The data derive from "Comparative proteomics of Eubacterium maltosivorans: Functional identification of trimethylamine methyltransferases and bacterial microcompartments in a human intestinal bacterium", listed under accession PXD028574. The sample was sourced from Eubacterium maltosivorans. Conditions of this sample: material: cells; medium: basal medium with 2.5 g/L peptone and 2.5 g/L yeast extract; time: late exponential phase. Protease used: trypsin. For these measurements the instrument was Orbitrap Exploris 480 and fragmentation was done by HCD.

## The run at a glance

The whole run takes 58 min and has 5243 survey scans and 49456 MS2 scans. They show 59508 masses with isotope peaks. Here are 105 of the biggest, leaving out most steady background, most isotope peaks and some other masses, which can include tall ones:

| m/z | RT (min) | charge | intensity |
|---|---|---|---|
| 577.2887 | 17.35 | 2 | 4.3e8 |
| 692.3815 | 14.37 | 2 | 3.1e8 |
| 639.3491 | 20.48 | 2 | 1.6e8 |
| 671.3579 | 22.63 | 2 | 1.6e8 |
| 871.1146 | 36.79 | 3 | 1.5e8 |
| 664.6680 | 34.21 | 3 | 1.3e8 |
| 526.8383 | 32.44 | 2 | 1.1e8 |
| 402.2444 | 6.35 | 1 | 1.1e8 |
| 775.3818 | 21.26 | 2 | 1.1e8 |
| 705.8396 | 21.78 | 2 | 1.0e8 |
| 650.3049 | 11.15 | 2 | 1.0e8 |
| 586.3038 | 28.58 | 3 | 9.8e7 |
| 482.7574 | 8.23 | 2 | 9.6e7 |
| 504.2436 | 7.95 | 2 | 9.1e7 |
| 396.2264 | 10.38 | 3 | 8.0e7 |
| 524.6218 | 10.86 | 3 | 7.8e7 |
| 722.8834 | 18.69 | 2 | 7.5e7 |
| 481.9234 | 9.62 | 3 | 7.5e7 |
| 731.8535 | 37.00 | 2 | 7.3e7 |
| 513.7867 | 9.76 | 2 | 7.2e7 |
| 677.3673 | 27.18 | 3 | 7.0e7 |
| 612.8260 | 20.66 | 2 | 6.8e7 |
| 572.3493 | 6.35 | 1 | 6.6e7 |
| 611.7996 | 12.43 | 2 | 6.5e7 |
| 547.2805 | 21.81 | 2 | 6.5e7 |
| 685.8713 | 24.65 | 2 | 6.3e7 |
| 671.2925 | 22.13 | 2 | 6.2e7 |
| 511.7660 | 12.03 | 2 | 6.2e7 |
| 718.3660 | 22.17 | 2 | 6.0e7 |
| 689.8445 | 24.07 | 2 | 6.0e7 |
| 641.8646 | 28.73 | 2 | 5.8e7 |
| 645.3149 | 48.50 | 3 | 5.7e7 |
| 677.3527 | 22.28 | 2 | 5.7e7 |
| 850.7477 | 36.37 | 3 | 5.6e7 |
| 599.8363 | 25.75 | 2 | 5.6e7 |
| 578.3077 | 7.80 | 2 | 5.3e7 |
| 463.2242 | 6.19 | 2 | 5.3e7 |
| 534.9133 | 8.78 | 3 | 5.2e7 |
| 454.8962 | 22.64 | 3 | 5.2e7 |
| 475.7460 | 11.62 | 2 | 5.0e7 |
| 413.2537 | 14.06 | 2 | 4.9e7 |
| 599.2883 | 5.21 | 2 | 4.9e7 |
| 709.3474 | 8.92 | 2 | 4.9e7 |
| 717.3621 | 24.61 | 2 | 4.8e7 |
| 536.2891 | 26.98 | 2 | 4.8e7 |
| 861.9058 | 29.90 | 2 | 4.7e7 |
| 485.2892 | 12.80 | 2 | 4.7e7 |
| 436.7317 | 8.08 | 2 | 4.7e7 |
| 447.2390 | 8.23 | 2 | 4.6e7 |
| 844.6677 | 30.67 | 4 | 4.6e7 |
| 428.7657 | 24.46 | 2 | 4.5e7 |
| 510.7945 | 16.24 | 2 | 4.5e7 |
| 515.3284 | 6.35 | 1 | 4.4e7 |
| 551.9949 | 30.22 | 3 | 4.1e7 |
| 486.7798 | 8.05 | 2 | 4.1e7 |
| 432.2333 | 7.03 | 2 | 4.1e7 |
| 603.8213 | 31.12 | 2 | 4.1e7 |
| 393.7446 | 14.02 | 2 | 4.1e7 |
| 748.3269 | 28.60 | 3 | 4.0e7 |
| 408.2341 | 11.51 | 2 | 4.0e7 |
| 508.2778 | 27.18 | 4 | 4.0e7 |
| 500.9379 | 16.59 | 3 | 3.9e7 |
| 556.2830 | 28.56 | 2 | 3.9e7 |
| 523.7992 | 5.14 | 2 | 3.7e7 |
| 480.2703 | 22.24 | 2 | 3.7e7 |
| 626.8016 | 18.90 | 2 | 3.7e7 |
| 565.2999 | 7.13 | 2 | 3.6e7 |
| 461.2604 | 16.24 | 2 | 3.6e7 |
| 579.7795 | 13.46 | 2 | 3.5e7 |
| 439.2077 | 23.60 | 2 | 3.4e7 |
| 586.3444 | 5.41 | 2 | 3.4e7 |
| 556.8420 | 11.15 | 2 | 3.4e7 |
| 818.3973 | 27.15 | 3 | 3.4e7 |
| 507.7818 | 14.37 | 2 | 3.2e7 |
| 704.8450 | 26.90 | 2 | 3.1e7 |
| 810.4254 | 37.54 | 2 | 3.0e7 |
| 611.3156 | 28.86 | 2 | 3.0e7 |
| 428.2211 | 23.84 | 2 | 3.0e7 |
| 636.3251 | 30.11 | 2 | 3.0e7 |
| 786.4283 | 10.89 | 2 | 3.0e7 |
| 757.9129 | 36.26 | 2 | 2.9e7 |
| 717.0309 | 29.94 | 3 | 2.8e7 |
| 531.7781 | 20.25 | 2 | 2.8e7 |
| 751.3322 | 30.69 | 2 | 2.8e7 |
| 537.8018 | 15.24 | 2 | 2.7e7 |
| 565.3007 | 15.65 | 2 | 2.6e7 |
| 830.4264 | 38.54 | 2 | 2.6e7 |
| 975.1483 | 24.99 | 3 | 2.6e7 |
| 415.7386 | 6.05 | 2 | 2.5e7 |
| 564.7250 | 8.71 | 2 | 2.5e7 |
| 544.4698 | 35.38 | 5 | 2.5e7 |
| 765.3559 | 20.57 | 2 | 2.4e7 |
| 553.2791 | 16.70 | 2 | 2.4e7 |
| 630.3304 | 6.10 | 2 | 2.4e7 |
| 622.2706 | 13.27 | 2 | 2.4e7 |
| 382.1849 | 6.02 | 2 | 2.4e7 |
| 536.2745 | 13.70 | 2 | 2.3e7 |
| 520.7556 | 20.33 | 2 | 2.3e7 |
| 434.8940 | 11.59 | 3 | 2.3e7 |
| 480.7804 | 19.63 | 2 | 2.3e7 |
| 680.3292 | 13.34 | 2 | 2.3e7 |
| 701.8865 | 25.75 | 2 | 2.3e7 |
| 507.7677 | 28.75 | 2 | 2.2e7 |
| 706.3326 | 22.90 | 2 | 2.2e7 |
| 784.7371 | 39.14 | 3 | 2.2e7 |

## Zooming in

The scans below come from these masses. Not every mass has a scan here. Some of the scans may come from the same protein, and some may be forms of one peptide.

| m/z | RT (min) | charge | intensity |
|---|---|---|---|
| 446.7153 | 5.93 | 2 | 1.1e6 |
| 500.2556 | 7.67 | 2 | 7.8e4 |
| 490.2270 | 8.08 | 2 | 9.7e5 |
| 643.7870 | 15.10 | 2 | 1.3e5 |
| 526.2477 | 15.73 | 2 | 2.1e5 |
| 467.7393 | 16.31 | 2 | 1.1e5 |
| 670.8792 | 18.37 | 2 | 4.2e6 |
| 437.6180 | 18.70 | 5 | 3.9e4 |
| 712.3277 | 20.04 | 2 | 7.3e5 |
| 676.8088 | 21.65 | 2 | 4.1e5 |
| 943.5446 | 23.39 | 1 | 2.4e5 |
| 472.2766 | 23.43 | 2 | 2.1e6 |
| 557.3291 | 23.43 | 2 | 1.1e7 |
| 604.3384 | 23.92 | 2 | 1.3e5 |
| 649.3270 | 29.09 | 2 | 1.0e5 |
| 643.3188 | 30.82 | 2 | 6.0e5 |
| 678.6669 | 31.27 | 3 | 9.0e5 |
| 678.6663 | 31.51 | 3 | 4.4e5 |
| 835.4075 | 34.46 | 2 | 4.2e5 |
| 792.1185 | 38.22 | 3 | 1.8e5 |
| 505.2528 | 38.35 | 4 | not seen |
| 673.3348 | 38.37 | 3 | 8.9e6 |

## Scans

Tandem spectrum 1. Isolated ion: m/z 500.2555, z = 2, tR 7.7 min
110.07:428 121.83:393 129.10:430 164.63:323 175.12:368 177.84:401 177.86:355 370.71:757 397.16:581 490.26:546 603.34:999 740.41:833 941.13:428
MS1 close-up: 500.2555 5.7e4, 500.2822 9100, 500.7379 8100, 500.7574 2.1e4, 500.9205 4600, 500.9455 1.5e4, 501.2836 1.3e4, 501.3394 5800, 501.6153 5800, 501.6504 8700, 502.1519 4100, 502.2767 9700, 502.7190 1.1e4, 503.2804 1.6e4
Interpretation: MQHLTVDR [98%]
Protein: RNA-binding protein (CPZ25_006625, A0A4P9C8Q0)
Peak labels:
110.07 428 H immonium
121.83 393 unknown
129.10 430 unknown
164.63 323 unknown
175.12 368 y1
177.84 401 unknown
177.86 355 unknown
370.71 757 y6^2+
397.16 581 b3
490.26 546 y4
603.34 999 y5
740.41 833 y6
941.13 428 unknown

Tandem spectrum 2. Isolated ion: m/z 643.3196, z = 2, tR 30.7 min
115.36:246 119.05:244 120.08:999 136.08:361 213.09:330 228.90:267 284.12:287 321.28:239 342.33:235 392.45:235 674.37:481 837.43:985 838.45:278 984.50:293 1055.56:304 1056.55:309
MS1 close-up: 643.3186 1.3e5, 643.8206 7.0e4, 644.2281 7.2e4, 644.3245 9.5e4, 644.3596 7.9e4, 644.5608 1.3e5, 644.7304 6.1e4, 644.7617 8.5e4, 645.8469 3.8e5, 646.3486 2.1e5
Interpretation: ETAFYEDILGK [90%]
Protein: SEC-C domain-containing protein (CPZ25_016850, A0A4P9CDZ7)
Peak labels:
115.36 246 unknown
119.05 244 unknown
120.08 999 F immonium
136.08 361 Y immonium
213.09 330 b2-H2O
228.90 267 unknown
284.12 287 b3-H2O
321.28 239 unknown
342.33 235 unknown
392.45 235 unknown
674.37 481 y6
837.43 985 y7
838.45 278 unknown
984.50 293 y8
1055.56 304 y9
1056.55 309 unknown

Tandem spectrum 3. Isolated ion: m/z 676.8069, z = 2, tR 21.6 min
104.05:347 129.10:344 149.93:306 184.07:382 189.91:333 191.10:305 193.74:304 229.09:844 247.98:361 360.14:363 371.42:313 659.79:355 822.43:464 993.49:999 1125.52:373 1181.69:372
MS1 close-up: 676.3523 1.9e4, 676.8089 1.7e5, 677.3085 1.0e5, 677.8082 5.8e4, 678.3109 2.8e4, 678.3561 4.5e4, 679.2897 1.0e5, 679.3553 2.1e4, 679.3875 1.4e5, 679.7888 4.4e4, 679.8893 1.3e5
Interpretation: NNMGNSLMIGCAK [90%]
Protein: Ornithine carbamoyltransferase (argF, A0A4P9CCQ4)
Peak labels:
104.05 347 M immonium
129.10 344 y1-H2O
149.93 306 unknown
184.07 382 unknown
189.91 333 unknown
191.10 305 unknown
193.74 304 unknown
229.09 844 b2
247.98 361 unknown
360.14 363 b3
371.42 313 unknown
659.79 355 unknown
822.43 464 y8
993.49 999 y10
1125.52 373 unknown
1181.69 372 unknown

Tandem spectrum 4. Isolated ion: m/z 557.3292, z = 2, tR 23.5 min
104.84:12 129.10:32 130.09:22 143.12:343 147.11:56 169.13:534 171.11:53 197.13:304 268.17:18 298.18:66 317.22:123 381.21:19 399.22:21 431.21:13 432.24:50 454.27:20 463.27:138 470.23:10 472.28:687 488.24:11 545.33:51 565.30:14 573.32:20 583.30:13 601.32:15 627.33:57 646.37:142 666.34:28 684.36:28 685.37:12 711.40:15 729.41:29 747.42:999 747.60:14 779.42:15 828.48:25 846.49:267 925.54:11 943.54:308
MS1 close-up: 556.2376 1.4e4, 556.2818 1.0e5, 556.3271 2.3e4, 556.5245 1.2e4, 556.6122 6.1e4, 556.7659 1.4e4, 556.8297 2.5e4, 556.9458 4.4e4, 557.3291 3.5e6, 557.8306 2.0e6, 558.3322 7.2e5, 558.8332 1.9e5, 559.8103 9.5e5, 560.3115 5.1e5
Interpretation: GIPVTTIDGIK [99%]
Protein: FAD/NAD(P)-binding oxidoreductase (CPZ25_014625, A0A4P9CA88)
Peak labels:
104.84 12 unknown
129.10 32 y1-H2O
130.09 22 y1-NH3
143.12 343 a2
147.11 56 y1
169.13 534 int(PV-CO)
171.11 53 b2
197.13 304 int(PV)
268.17 18 b3
298.18 66 int(PVT)
317.22 123 y3
381.21 19 unknown
399.22 21 int(PVTT)
431.21 13 int(TTID)
432.24 50 y4
454.27 20 unknown
463.27 138 y9-H2O^2+
470.23 10 unknown
472.28 687 y9^2+
488.24 11 unknown
545.33 51 y5
565.30 14 unknown
573.32 20 unknown
583.30 13 unknown
601.32 15 unknown
627.33 57 int(PVTTID)
646.37 142 y6
666.34 28 unknown
684.36 28 unknown
685.37 12 unknown
711.40 15 unknown
729.41 29 y7-H2O
747.42 999 y7
747.60 14 unknown
779.42 15 unknown
828.48 25 y8-H2O
846.49 267 y8
925.54 11 y9-H2O
943.54 308 y9

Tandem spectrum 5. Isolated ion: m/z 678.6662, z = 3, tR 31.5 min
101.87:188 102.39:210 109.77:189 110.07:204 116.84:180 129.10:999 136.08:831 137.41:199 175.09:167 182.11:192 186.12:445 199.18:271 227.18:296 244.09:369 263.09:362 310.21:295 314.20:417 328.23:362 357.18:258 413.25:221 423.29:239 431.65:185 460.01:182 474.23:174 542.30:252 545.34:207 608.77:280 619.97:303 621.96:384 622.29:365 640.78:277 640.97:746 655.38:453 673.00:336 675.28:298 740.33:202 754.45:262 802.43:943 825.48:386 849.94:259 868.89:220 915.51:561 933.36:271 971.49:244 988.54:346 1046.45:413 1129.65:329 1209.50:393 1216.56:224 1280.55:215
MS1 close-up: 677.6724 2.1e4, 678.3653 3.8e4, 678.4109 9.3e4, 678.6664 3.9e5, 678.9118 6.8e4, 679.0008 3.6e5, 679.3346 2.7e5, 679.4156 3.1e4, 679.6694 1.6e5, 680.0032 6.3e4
Interpretation: IGKNEIVAYIEEHM[Oxidation]KDE [98%]
Protein: FAD/NAD(P)-binding oxidoreductase (CPZ25_014625, A0A4P9CA88)
Peak labels:
101.87 188 unknown
102.39 210 unknown
109.77 189 unknown
110.07 204 H immonium
116.84 180 unknown
129.10 999 unknown
136.08 831 Y immonium
137.41 199 unknown
175.09 167 unknown
182.11 192 unknown
186.12 445 unknown
199.18 271 unknown
227.18 296 unknown
244.09 369 unknown
263.09 362 y2
310.21 295 unknown
314.20 417 unknown
328.23 362 unknown
357.18 258 int(NEI)
413.25 221 b4
423.29 239 unknown
431.65 185 unknown
460.01 182 unknown
474.23 174 unknown
542.30 252 b5
545.34 207 unknown
608.77 280 unknown
619.97 303 unknown
621.96 384 y15^3+
622.29 365 unknown
640.78 277 y10^2+
640.97 746 y16^3+
655.38 453 b6
673.00 336 prec-NH3^3+
675.28 298 y5
740.33 202 y6-CH4SO
754.45 262 b7
802.43 943 unknown
825.48 386 b8
849.94 259 unknown
868.89 220 unknown
915.51 561 unknown
933.36 271 y7
971.49 244 unknown
988.54 346 b9
1046.45 413 y8
1129.65 329 unknown
1209.50 393 y9
1216.56 224 unknown
1280.55 215 y10

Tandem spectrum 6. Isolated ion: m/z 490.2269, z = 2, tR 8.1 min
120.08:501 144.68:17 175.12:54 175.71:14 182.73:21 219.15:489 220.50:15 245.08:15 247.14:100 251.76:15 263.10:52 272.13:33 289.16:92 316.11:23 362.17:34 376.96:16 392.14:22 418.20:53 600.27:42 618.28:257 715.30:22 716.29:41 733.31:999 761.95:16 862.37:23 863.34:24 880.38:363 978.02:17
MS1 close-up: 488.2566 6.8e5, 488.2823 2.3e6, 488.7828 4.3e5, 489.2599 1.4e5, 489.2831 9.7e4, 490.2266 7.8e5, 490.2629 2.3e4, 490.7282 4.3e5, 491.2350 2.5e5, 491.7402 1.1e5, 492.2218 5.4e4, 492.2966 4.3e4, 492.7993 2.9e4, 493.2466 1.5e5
Interpretation: VFDEAENR [99%]
Protein: Ornithine carbamoyltransferase (argF, A0A4P9CCQ4)
Peak labels:
120.08 501 F immonium
144.68 17 unknown
175.12 54 y1
175.71 14 unknown
182.73 21 unknown
219.15 489 a2
220.50 15 unknown
245.08 15 int(DE)
247.14 100 b2
251.76 15 unknown
263.10 52 int(FD)
272.13 33 y2-NH3
289.16 92 y2
316.11 23 int(DEA)
362.17 34 b3
376.96 16 unknown
392.14 22 int(FDE)
418.20 53 y3
600.27 42 y5-H2O
618.28 257 y5
715.30 22 y6-H2O
716.29 41 y6-NH3
733.31 999 y6
761.95 16 unknown
862.37 23 y7-H2O
863.34 24 y7-NH3
880.38 363 y7
978.02 17 unknown

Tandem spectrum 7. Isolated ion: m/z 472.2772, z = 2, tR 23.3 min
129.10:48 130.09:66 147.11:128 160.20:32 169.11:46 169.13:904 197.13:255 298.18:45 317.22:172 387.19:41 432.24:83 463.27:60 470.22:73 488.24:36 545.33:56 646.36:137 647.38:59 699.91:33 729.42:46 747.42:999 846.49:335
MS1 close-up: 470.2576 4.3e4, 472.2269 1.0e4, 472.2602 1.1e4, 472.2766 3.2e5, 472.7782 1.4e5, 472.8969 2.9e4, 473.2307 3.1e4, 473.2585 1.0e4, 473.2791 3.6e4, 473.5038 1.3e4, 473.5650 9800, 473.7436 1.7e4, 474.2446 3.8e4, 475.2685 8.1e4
Relative to scan 4, the neutral mass is about 170.10 Da lighter. The two peak together, so the shorter may have broken off the longer in the ion source. Shared peaks include that scan's y1, y3, y4, y5, y7 and y8.
Interpretation: PVTTIDGIK [99%]
Protein: FAD/NAD(P)-binding oxidoreductase (CPZ25_014625, A0A4P9CA88)
Peak labels:
129.10 48 y1-H2O
130.09 66 y1-NH3
147.11 128 y1
160.20 32 unknown
169.11 46 unknown
169.13 904 a2
197.13 255 b2
298.18 45 b3
317.22 172 y3
387.19 41 int(TIDG)
432.24 83 y4
463.27 60 prec-H2O^2+
470.22 73 unknown
488.24 36 unknown
545.33 56 y5
646.36 137 unknown
647.38 59 unknown
699.91 33 unknown
729.42 46 y7-H2O
747.42 999 y7
846.49 335 y8

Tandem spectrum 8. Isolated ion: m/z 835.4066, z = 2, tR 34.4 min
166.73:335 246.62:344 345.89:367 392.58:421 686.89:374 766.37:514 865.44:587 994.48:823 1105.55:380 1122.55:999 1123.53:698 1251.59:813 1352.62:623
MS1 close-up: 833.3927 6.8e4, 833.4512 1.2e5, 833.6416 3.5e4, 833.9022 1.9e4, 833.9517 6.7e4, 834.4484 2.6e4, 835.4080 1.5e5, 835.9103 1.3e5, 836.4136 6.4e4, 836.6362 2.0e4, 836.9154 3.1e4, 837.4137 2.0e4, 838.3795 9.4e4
Interpretation: FGLTEQEVTDEVFR [90%]
Protein: Ornithine carbamoyltransferase (argF, A0A4P9CCQ4)
Peak labels:
166.73 335 unknown
246.62 344 unknown
345.89 367 unknown
392.58 421 unknown
686.89 374 unknown
766.37 514 y6
865.44 587 y7
994.48 823 y8
1105.55 380 unknown
1122.55 999 y9
1123.53 698 unknown
1251.59 813 y10
1352.62 623 y11

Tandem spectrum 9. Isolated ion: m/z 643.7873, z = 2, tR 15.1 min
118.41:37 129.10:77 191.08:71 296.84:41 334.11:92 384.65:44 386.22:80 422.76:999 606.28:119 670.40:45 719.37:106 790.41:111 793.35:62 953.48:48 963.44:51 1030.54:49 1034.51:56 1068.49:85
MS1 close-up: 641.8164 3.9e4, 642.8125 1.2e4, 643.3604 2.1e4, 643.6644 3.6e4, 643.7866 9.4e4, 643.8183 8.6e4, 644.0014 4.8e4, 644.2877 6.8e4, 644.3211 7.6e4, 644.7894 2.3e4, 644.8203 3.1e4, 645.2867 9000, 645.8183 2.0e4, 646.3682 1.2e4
Interpretation: SMDYAISETNR [99%]
Protein: UvrABC system protein B (uvrB, A0A4P9C705)
Peak labels:
118.41 37 unknown
129.10 77 unknown
191.08 71 a2
296.84 41 unknown
334.11 92 b3
384.65 44 unknown
386.22 80 unknown
422.76 999 unknown
606.28 119 y5
670.40 45 unknown
719.37 106 y6
790.41 111 y7
793.35 62 unknown
953.48 48 y8
963.44 51 unknown
1030.54 49 unknown
1034.51 56 unknown
1068.49 85 y9

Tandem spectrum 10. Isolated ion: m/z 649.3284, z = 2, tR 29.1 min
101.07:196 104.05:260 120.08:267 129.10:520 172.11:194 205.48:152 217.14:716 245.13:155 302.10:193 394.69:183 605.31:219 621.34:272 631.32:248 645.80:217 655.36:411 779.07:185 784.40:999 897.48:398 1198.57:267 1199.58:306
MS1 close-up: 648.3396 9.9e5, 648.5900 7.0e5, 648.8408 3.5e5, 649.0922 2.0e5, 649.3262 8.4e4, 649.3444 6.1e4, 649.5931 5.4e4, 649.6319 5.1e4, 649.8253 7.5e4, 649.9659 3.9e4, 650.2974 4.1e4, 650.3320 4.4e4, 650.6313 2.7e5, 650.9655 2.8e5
Interpretation: VGDEIEAFVYR [90%]
Protein: RNA-binding protein (CPZ25_006625, A0A4P9C8Q0)
Peak labels:
101.07 196 unknown
104.05 260 unknown
120.08 267 F immonium
129.10 520 a2
172.11 194 unknown
205.48 152 unknown
217.14 716 unknown
245.13 155 unknown
302.10 193 int(GDE)
394.69 183 unknown
605.31 219 unknown
621.34 272 unknown
631.32 248 unknown
645.80 217 unknown
655.36 411 y5
779.07 185 unknown
784.40 999 y6
897.48 398 y7
1198.57 267 y10
1199.58 306 y10 13C

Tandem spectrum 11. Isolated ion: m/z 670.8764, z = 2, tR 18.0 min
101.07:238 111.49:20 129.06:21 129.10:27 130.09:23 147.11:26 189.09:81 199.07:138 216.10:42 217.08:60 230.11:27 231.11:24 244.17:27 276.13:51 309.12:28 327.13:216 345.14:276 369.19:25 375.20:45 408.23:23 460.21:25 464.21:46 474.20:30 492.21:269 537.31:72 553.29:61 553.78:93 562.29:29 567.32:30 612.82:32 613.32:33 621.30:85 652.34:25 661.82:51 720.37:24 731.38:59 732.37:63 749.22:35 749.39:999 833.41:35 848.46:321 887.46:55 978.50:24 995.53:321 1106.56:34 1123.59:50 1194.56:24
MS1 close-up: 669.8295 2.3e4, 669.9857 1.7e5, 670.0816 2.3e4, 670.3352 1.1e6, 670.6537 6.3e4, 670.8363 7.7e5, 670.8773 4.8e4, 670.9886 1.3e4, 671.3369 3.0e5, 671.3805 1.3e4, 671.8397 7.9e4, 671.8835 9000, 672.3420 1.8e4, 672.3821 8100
Interpretation: QFTDLTLVYLK [45%]; alternatively something unlisted [55%]
Protein: Phosphonate ABC transporter permease (CPZ25_006250, A0A4P9C6D5), if the peptide is right
Peak labels:
101.07 238 a1
111.49 20 unknown
129.06 21 unknown
129.10 27 y1-H2O
130.09 23 y1-NH3
147.11 26 y1
189.09 81 unknown
199.07 138 unknown
216.10 42 unknown
217.08 60 unknown
230.11 27 unknown
231.11 24 unknown
244.17 27 unknown
276.13 51 b2
309.12 28 unknown
327.13 216 unknown
345.14 276 unknown
369.19 25 unknown
375.20 45 unknown
408.23 23 unknown
460.21 25 unknown
464.21 46 a4
474.20 30 b4-H2O
492.21 269 b4
537.31 72 unknown
553.29 61 unknown
553.78 93 unknown
562.29 29 unknown
567.32 30 unknown
612.82 32 unknown
613.32 33 unknown
621.30 85 unknown
652.34 25 unknown
661.82 51 unknown
720.37 24 unknown
731.38 59 unknown
732.37 63 unknown
749.22 35 unknown
749.39 999 unknown
833.41 35 unknown
848.46 321 unknown
887.46 55 unknown
978.50 24 unknown
995.53 321 unknown
1106.56 34 unknown
1123.59 50 unknown
1194.56 24 unknown
Looks chimeric with: DTQFVPDRFSK, 2+, precursor 670.34. Ions: b2 (217.08); b3 (345.14); y4 (537.31); y5 (652.34); y6 (749.39); y7 (848.46); y8 (995.53); y9 (1123.59)

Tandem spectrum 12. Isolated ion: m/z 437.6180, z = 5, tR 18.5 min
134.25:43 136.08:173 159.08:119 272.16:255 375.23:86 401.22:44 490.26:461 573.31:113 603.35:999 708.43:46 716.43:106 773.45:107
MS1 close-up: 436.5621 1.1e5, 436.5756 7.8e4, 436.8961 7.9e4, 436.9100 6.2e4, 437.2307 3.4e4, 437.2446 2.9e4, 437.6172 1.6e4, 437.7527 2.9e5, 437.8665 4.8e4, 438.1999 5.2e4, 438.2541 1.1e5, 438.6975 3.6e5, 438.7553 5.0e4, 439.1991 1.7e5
Interpretation: SCLQNRM[Oxidation]RQIGYDLTVDR [60%]; alternatively something unlisted [40%]
Protein: [FeFe] hydrogenase H-cluster radical SAM maturase HydE (hydE, A0A4P9C911), if the peptide is right
Peak labels:
134.25 43 unknown
136.08 173 Y immonium
159.08 119 unknown
272.16 255 unknown
375.23 86 unknown
401.22 44 unknown
490.26 461 y4
573.31 113 unknown
603.35 999 y5
708.43 46 unknown
716.43 106 unknown
773.45 107 unknown

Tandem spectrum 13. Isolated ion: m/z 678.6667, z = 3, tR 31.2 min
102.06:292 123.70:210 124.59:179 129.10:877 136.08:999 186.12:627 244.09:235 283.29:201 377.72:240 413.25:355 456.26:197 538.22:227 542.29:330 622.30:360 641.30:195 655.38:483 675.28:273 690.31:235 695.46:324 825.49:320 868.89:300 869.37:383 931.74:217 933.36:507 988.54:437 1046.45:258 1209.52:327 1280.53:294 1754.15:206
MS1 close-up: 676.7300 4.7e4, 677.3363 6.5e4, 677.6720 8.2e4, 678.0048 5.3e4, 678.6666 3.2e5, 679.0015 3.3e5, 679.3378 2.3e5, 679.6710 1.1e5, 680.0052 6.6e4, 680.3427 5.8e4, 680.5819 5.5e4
Same precursor as scan 5 and at about the same time. The peaks in common include scan 5's b6, b8, b9, y5, y7, y8, y9 and y10.
Interpretation: IGKNEIVAYIEEHM[Oxidation]KDE [99%]
Protein: FAD/NAD(P)-binding oxidoreductase (CPZ25_014625, A0A4P9CA88)
Peak labels:
102.06 292 E immonium
123.70 210 unknown
124.59 179 unknown
129.10 877 unknown
136.08 999 Y immonium
186.12 627 int(GK)
244.09 235 int(NE)
283.29 201 unknown
377.72 240 b7^2+
413.25 355 b4
456.26 197 unknown
538.22 227 y4
542.29 330 b5
622.30 360 unknown
641.30 195 unknown
655.38 483 b6
675.28 273 y5
690.31 235 y11^2+
695.46 324 unknown
825.49 320 b8
868.89 300 unknown
869.37 383 unknown
931.74 217 unknown
933.36 507 y7
988.54 437 b9
1046.45 258 y8
1209.52 327 y9
1280.53 294 y10
1754.15 206 unknown

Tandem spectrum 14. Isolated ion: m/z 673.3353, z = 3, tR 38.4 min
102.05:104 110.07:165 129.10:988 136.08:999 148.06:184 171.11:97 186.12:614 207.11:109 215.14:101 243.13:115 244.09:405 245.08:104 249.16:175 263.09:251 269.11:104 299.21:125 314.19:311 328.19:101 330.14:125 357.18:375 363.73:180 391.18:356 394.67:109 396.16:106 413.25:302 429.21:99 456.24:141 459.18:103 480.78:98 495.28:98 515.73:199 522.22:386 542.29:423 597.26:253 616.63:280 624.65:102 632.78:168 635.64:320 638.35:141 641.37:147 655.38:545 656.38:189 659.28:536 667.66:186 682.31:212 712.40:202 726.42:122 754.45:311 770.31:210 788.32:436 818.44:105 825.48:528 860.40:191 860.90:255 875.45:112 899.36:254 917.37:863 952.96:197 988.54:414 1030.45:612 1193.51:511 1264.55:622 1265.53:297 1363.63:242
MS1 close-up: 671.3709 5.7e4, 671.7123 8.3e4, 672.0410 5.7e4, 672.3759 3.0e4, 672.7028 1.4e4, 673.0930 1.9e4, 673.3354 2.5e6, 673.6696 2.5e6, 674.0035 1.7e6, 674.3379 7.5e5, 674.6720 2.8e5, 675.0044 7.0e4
Against scan 5, this peptide measures about 15.99 Da lighter. Shared peaks include scan 5's b4, b5, b6, b7, b8, b9 and y2. Moved by the same mass: that scan's y5 to 659.28, y7 to 917.37, y8 to 1030.45, y9 to 1193.51, y10 to 1264.55.
Interpretation: IGKNEIVAYIEEHMKDE [99%]
Protein: FAD/NAD(P)-binding oxidoreductase (CPZ25_014625, A0A4P9CA88)
Peak labels:
102.05 104 E immonium
110.07 165 H immonium
129.10 988 unknown
136.08 999 Y immonium
148.06 184 y1
171.11 97 b2
186.12 614 int(GK)
207.11 109 unknown
215.14 101 int(EI-CO)
243.13 115 int(EI)
244.09 405 int(NE)
245.08 104 y2-H2O
249.16 175 unknown
263.09 251 y2
269.11 104 int(HM)
299.21 125 b3
314.19 311 unknown
328.19 101 b6^2+
330.14 125 y5^2+
357.18 375 int(NEI)
363.73 180 unknown
391.18 356 y3
394.67 109 y6^2+
396.16 106 unknown
413.25 302 b4
429.21 99 int(GKNE)
456.24 141 int(NEIV)
459.18 103 y7^2+
480.78 98 unknown
495.28 98 unknown
515.73 199 y8^2+
522.22 386 y4
542.29 423 b5
597.26 253 y9^2+
616.63 280 y15^3+
624.65 102 unknown
632.78 168 y10^2+
635.64 320 y16^3+
638.35 141 b6-NH3
641.37 147 unknown
655.38 545 b6
656.38 189 unknown
659.28 536 y5
667.66 186 prec-NH3^3+
682.31 212 y11^2+
712.40 202 unknown
726.42 122 unknown
754.45 311 b7
770.31 210 y6-H2O
788.32 436 y6
818.44 105 unknown
825.48 528 b8
860.40 191 y14^2+
860.90 255 y14^2+ 13C
875.45 112 unknown
899.36 254 y7-H2O
917.37 863 y7
952.96 197 y16^2+
988.54 414 b9
1030.45 612 y8
1193.51 511 y9
1264.55 622 y10
1265.53 297 unknown
1363.63 242 y11

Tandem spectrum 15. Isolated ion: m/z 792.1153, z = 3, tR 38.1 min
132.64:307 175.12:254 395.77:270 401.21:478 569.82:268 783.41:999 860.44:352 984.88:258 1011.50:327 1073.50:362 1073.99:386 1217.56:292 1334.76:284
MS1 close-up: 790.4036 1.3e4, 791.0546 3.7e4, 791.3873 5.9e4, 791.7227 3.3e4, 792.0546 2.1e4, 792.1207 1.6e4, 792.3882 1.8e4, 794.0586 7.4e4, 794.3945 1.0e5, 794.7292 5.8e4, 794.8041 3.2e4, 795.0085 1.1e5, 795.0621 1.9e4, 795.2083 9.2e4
Interpretation: ALKPM[Oxidation]KEILPLLDLPLGDPER [60%]; alternatively something unlisted [40%]
Protein: FAD/NAD(P)-binding oxidoreductase (CPZ25_014625, A0A4P9CA88), if the peptide is right
Peak labels:
132.64 307 unknown
175.12 254 y1
395.77 270 unknown
401.21 478 y3
569.82 268 unknown
783.41 999 y7
860.44 352 unknown
984.88 258 unknown
1011.50 327 y9
1073.50 362 unknown
1073.99 386 unknown
1217.56 292 unknown
1334.76 284 unknown

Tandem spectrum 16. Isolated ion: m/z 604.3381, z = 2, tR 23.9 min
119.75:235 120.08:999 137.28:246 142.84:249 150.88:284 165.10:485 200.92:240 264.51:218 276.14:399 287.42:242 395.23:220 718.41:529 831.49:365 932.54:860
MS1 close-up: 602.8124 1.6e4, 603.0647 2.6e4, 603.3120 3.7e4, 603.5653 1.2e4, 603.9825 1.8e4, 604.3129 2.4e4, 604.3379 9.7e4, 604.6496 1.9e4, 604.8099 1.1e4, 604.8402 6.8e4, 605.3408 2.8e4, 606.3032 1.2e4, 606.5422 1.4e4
Interpretation: FQTLLGVTGSGK [90%]
Protein: UvrABC system protein B (uvrB, A0A4P9C705)
Peak labels:
119.75 235 unknown
120.08 999 F immonium
137.28 246 unknown
142.84 249 unknown
150.88 284 unknown
165.10 485 unknown
200.92 240 unknown
264.51 218 unknown
276.14 399 b2
287.42 242 unknown
395.23 220 unknown
718.41 529 y8
831.49 365 y9
932.54 860 y10

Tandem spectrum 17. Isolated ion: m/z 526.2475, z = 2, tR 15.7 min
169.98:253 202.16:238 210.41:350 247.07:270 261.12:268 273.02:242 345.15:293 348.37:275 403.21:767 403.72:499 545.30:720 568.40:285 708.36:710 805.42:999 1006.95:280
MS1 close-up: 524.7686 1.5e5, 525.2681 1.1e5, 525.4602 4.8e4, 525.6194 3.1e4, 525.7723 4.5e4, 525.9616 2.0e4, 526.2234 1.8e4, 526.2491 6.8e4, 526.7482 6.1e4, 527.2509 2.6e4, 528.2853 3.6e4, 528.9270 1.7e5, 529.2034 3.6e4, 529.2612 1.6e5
Interpretation: MDPYEQIR [90%]
Protein: Resolvase HTH domain-containing protein (CPZ25_005290, A0A4V1GLS1)
Peak labels:
169.98 253 unknown
202.16 238 unknown
210.41 350 unknown
247.07 270 b2
261.12 268 int(PY)
273.02 242 unknown
345.15 293 unknown
348.37 275 unknown
403.21 767 y6^2+
403.72 499 unknown
545.30 720 y4
568.40 285 unknown
708.36 710 y5
805.42 999 y6
1006.95 280 unknown

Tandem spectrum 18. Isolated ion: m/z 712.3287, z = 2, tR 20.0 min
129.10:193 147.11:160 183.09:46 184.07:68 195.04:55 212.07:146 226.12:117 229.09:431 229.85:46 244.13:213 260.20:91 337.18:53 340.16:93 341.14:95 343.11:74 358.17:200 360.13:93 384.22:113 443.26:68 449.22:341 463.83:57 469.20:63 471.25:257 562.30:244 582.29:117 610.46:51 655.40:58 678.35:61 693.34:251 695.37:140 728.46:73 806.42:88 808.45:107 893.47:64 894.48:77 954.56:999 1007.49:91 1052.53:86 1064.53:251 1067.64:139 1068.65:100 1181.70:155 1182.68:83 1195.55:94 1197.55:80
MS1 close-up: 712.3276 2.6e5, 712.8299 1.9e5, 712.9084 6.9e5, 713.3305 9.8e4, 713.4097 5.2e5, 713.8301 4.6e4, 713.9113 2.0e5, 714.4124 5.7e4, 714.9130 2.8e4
Relative to scan 3, this peptide measures about 71.04 Da heavier. The peaks in common include that scan's b2 and b3. Shifted by that mass: that scan's y8 to 893.47, y10 to 1064.53.
Interpretation: NNMGNSLMIGC[Propionamide]AK [70%]; alternatively something unlisted [30%]
Protein: Ornithine carbamoyltransferase (argF, A0A4P9CCQ4), if the peptide is right
Peak labels:
129.10 193 y1-H2O
147.11 160 y1
183.09 46 unknown
184.07 68 unknown
195.04 55 unknown
212.07 146 b2-NH3
226.12 117 unknown
229.09 431 b2
229.85 46 unknown
244.13 213 unknown
260.20 91 unknown
337.18 53 unknown
340.16 93 unknown
341.14 95 unknown
343.11 74 b3-NH3
358.17 200 unknown
360.13 93 b3
384.22 113 unknown
443.26 68 unknown
449.22 341 y4
463.83 57 unknown
469.20 63 unknown
471.25 257 unknown
562.30 244 y5
582.29 117 unknown
610.46 51 unknown
655.40 58 unknown
678.35 61 unknown
693.34 251 y6
695.37 140 unknown
728.46 73 unknown
806.42 88 y7
808.45 107 unknown
893.47 64 y8
894.48 77 unknown
954.56 999 unknown
1007.49 91 y9
1052.53 86 unknown
1064.53 251 y10
1067.64 139 unknown
1068.65 100 unknown
1181.70 155 unknown
1182.68 83 unknown
1195.55 94 y11
1197.55 80 unknown

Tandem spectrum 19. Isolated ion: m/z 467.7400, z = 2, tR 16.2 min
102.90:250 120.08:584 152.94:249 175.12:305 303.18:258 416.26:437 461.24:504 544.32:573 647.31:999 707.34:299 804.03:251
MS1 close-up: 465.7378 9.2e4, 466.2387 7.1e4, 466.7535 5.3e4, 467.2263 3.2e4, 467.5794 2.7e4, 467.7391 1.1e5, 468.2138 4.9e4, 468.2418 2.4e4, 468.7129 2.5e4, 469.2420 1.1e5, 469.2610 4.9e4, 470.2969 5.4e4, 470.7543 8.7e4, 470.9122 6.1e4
Interpretation: ENFGALAGR [99%]
Protein: Ornithine carbamoyltransferase (argF, A0A4P9CCQ4)
Peak labels:
102.90 250 unknown
120.08 584 F immonium
152.94 249 unknown
175.12 305 y1
303.18 258 y3
416.26 437 y4
461.24 504 unknown
544.32 573 y6
647.31 999 unknown
707.34 299 unknown
804.03 251 unknown

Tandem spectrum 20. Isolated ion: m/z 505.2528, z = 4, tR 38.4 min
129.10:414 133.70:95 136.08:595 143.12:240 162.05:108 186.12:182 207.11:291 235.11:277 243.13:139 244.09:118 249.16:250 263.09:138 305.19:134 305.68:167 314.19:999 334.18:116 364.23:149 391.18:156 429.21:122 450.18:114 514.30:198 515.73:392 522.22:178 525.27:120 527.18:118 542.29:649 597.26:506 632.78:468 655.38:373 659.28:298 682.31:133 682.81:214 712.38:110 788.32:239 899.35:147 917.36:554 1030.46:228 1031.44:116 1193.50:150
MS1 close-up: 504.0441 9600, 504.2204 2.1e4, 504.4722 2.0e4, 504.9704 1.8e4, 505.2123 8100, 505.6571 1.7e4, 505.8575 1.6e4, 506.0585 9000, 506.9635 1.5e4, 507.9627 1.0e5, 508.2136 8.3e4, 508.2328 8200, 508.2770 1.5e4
The same neutral mass as scan 14, at another charge and at about the same time. Shared peaks include that scan's y6, y7, y8, y8^2+, y9, y9^2+, y10^2+ and y11^2+.
Interpretation: IGKNEIVAYIEEHMKDE [99%]
Protein: FAD/NAD(P)-binding oxidoreductase (CPZ25_014625, A0A4P9CA88)
Peak labels:
129.10 414 unknown
133.70 95 unknown
136.08 595 Y immonium
143.12 240 a2
162.05 108 unknown
186.12 182 int(GK)
207.11 291 int(AY-CO)
235.11 277 int(AY)
243.13 139 int(EI)
244.09 118 int(NE)
249.16 250 unknown
263.09 138 y2
305.19 134 unknown
305.68 167 unknown
314.19 999 unknown
334.18 116 int(VAY)
364.23 149 unknown
391.18 156 y3
429.21 122 int(GKNE)
450.18 114 y7-H2O^2+
514.30 198 a5
515.73 392 y8^2+
522.22 178 y4
525.27 120 b5-NH3
527.18 118 unknown
542.29 649 b5
597.26 506 y9^2+
632.78 468 y10^2+
655.38 373 b6
659.28 298 y5
682.31 133 y11^2+
682.81 214 y11^2+ 13C
712.38 110 unknown
788.32 239 y6
899.35 147 y7-H2O
917.36 554 y7
1030.46 228 y8
1031.44 116 unknown
1193.50 150 y9

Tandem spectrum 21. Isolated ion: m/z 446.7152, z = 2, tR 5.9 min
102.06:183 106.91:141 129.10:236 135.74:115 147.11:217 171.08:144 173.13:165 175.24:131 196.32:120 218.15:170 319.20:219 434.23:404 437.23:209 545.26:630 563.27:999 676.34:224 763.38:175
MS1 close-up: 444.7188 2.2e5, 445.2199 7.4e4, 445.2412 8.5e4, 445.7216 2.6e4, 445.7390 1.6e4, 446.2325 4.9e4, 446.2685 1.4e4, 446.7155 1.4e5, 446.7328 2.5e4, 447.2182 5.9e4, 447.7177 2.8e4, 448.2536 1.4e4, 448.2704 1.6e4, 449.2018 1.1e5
Interpretation: ESIEDTAK [99%]
Protein: Ornithine carbamoyltransferase (argF, A0A4P9CCQ4)
Peak labels:
102.06 183 a1
106.91 141 unknown
129.10 236 y1-H2O
135.74 115 unknown
147.11 217 y1
171.08 144 unknown
173.13 165 unknown
175.24 131 unknown
196.32 120 unknown
218.15 170 y2
319.20 219 y3
434.23 404 y4
437.23 209 unknown
545.26 630 y5-H2O
563.27 999 y5
676.34 224 y6
763.38 175 y7

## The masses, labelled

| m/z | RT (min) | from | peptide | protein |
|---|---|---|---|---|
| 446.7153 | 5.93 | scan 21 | ESIEDTAK | argF |
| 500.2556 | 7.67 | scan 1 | MQHLTVDR | RNA-binding protein (A0A4P9C8Q0) |
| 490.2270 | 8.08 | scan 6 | VFDEAENR | argF |
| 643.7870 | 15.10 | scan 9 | SMDYAISETNR | uvrB |
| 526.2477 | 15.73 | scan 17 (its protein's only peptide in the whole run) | MDPYEQIR | Resolvase HTH domain-containing protein (A0A4V1GLS1) (rests on one peptide) |
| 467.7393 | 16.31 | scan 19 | ENFGALAGR | argF |
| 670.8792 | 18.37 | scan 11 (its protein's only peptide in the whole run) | QFTDLTLVYLK (only a guess) | Phosphonate ABC transporter permease (A0A4P9C6D5), if the peptide is right (rests on one peptide) |
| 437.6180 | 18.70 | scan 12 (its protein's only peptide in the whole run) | SCLQNRM[Oxidation]RQIGYDLTVDR (uncertain) | hydE, if the peptide is right (rests on one peptide) |
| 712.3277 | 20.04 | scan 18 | NNMGNSLMIGC[Propionamide]AK (uncertain) | argF, if the peptide is right |
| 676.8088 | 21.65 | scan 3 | NNMGNSLMIGCAK | argF |
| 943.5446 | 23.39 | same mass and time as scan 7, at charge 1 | PVTTIDGIK | FAD/NAD(P)-binding oxidoreductase (A0A4P9CA88) |
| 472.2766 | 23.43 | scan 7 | PVTTIDGIK | FAD/NAD(P)-binding oxidoreductase (A0A4P9CA88) |
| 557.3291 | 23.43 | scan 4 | GIPVTTIDGIK | FAD/NAD(P)-binding oxidoreductase (A0A4P9CA88) |
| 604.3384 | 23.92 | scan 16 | FQTLLGVTGSGK | uvrB |
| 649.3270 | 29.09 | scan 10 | VGDEIEAFVYR | RNA-binding protein (A0A4P9C8Q0) |
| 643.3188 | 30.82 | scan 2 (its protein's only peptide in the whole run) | ETAFYEDILGK | SEC-C domain-containing protein (A0A4P9CDZ7) (rests on one peptide) |
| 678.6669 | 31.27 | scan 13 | IGKNEIVAYIEEHM[Oxidation]KDE | FAD/NAD(P)-binding oxidoreductase (A0A4P9CA88) |
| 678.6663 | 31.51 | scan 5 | IGKNEIVAYIEEHM[Oxidation]KDE | FAD/NAD(P)-binding oxidoreductase (A0A4P9CA88) |
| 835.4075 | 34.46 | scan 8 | FGLTEQEVTDEVFR | argF |
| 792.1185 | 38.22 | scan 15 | ALKPM[Oxidation]KEILPLLDLPLGDPER (uncertain) | FAD/NAD(P)-binding oxidoreductase (A0A4P9CA88), if the peptide is right |
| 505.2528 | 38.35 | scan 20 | IGKNEIVAYIEEHMKDE | FAD/NAD(P)-binding oxidoreductase (A0A4P9CA88) |
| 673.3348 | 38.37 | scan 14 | IGKNEIVAYIEEHMKDE | FAD/NAD(P)-binding oxidoreductase (A0A4P9CA88) |

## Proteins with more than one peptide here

- Scans 1 and 10: 2 peptides of RNA-binding protein (CPZ25_006625, A0A4P9C8Q0). These scans cover residues 7-14 and 48-58 of its 282 residues.
- Scans 3, 6, 8, 19 and 21: 5 peptides of Ornithine carbamoyltransferase (argF, A0A4P9CCQ4). These scans cover residues 87-94, 146-154, 164-176, 289-302 and 308-315 of its 341 residues. Scan 18 may belong here too.
- Scans 4, 5, 7, 13, 14 and 20: 3 peptides of FAD/NAD(P)-binding oxidoreductase (CPZ25_014625, A0A4P9CA88). These scans cover residues 418-428 and 473-489 of its 489 residues. Scan 15 may belong here too.
- Scans 9 and 16: 2 peptides of UvrABC system protein B (uvrB, A0A4P9C705). These scans cover residues 33-44 and 558-568 of its 653 residues.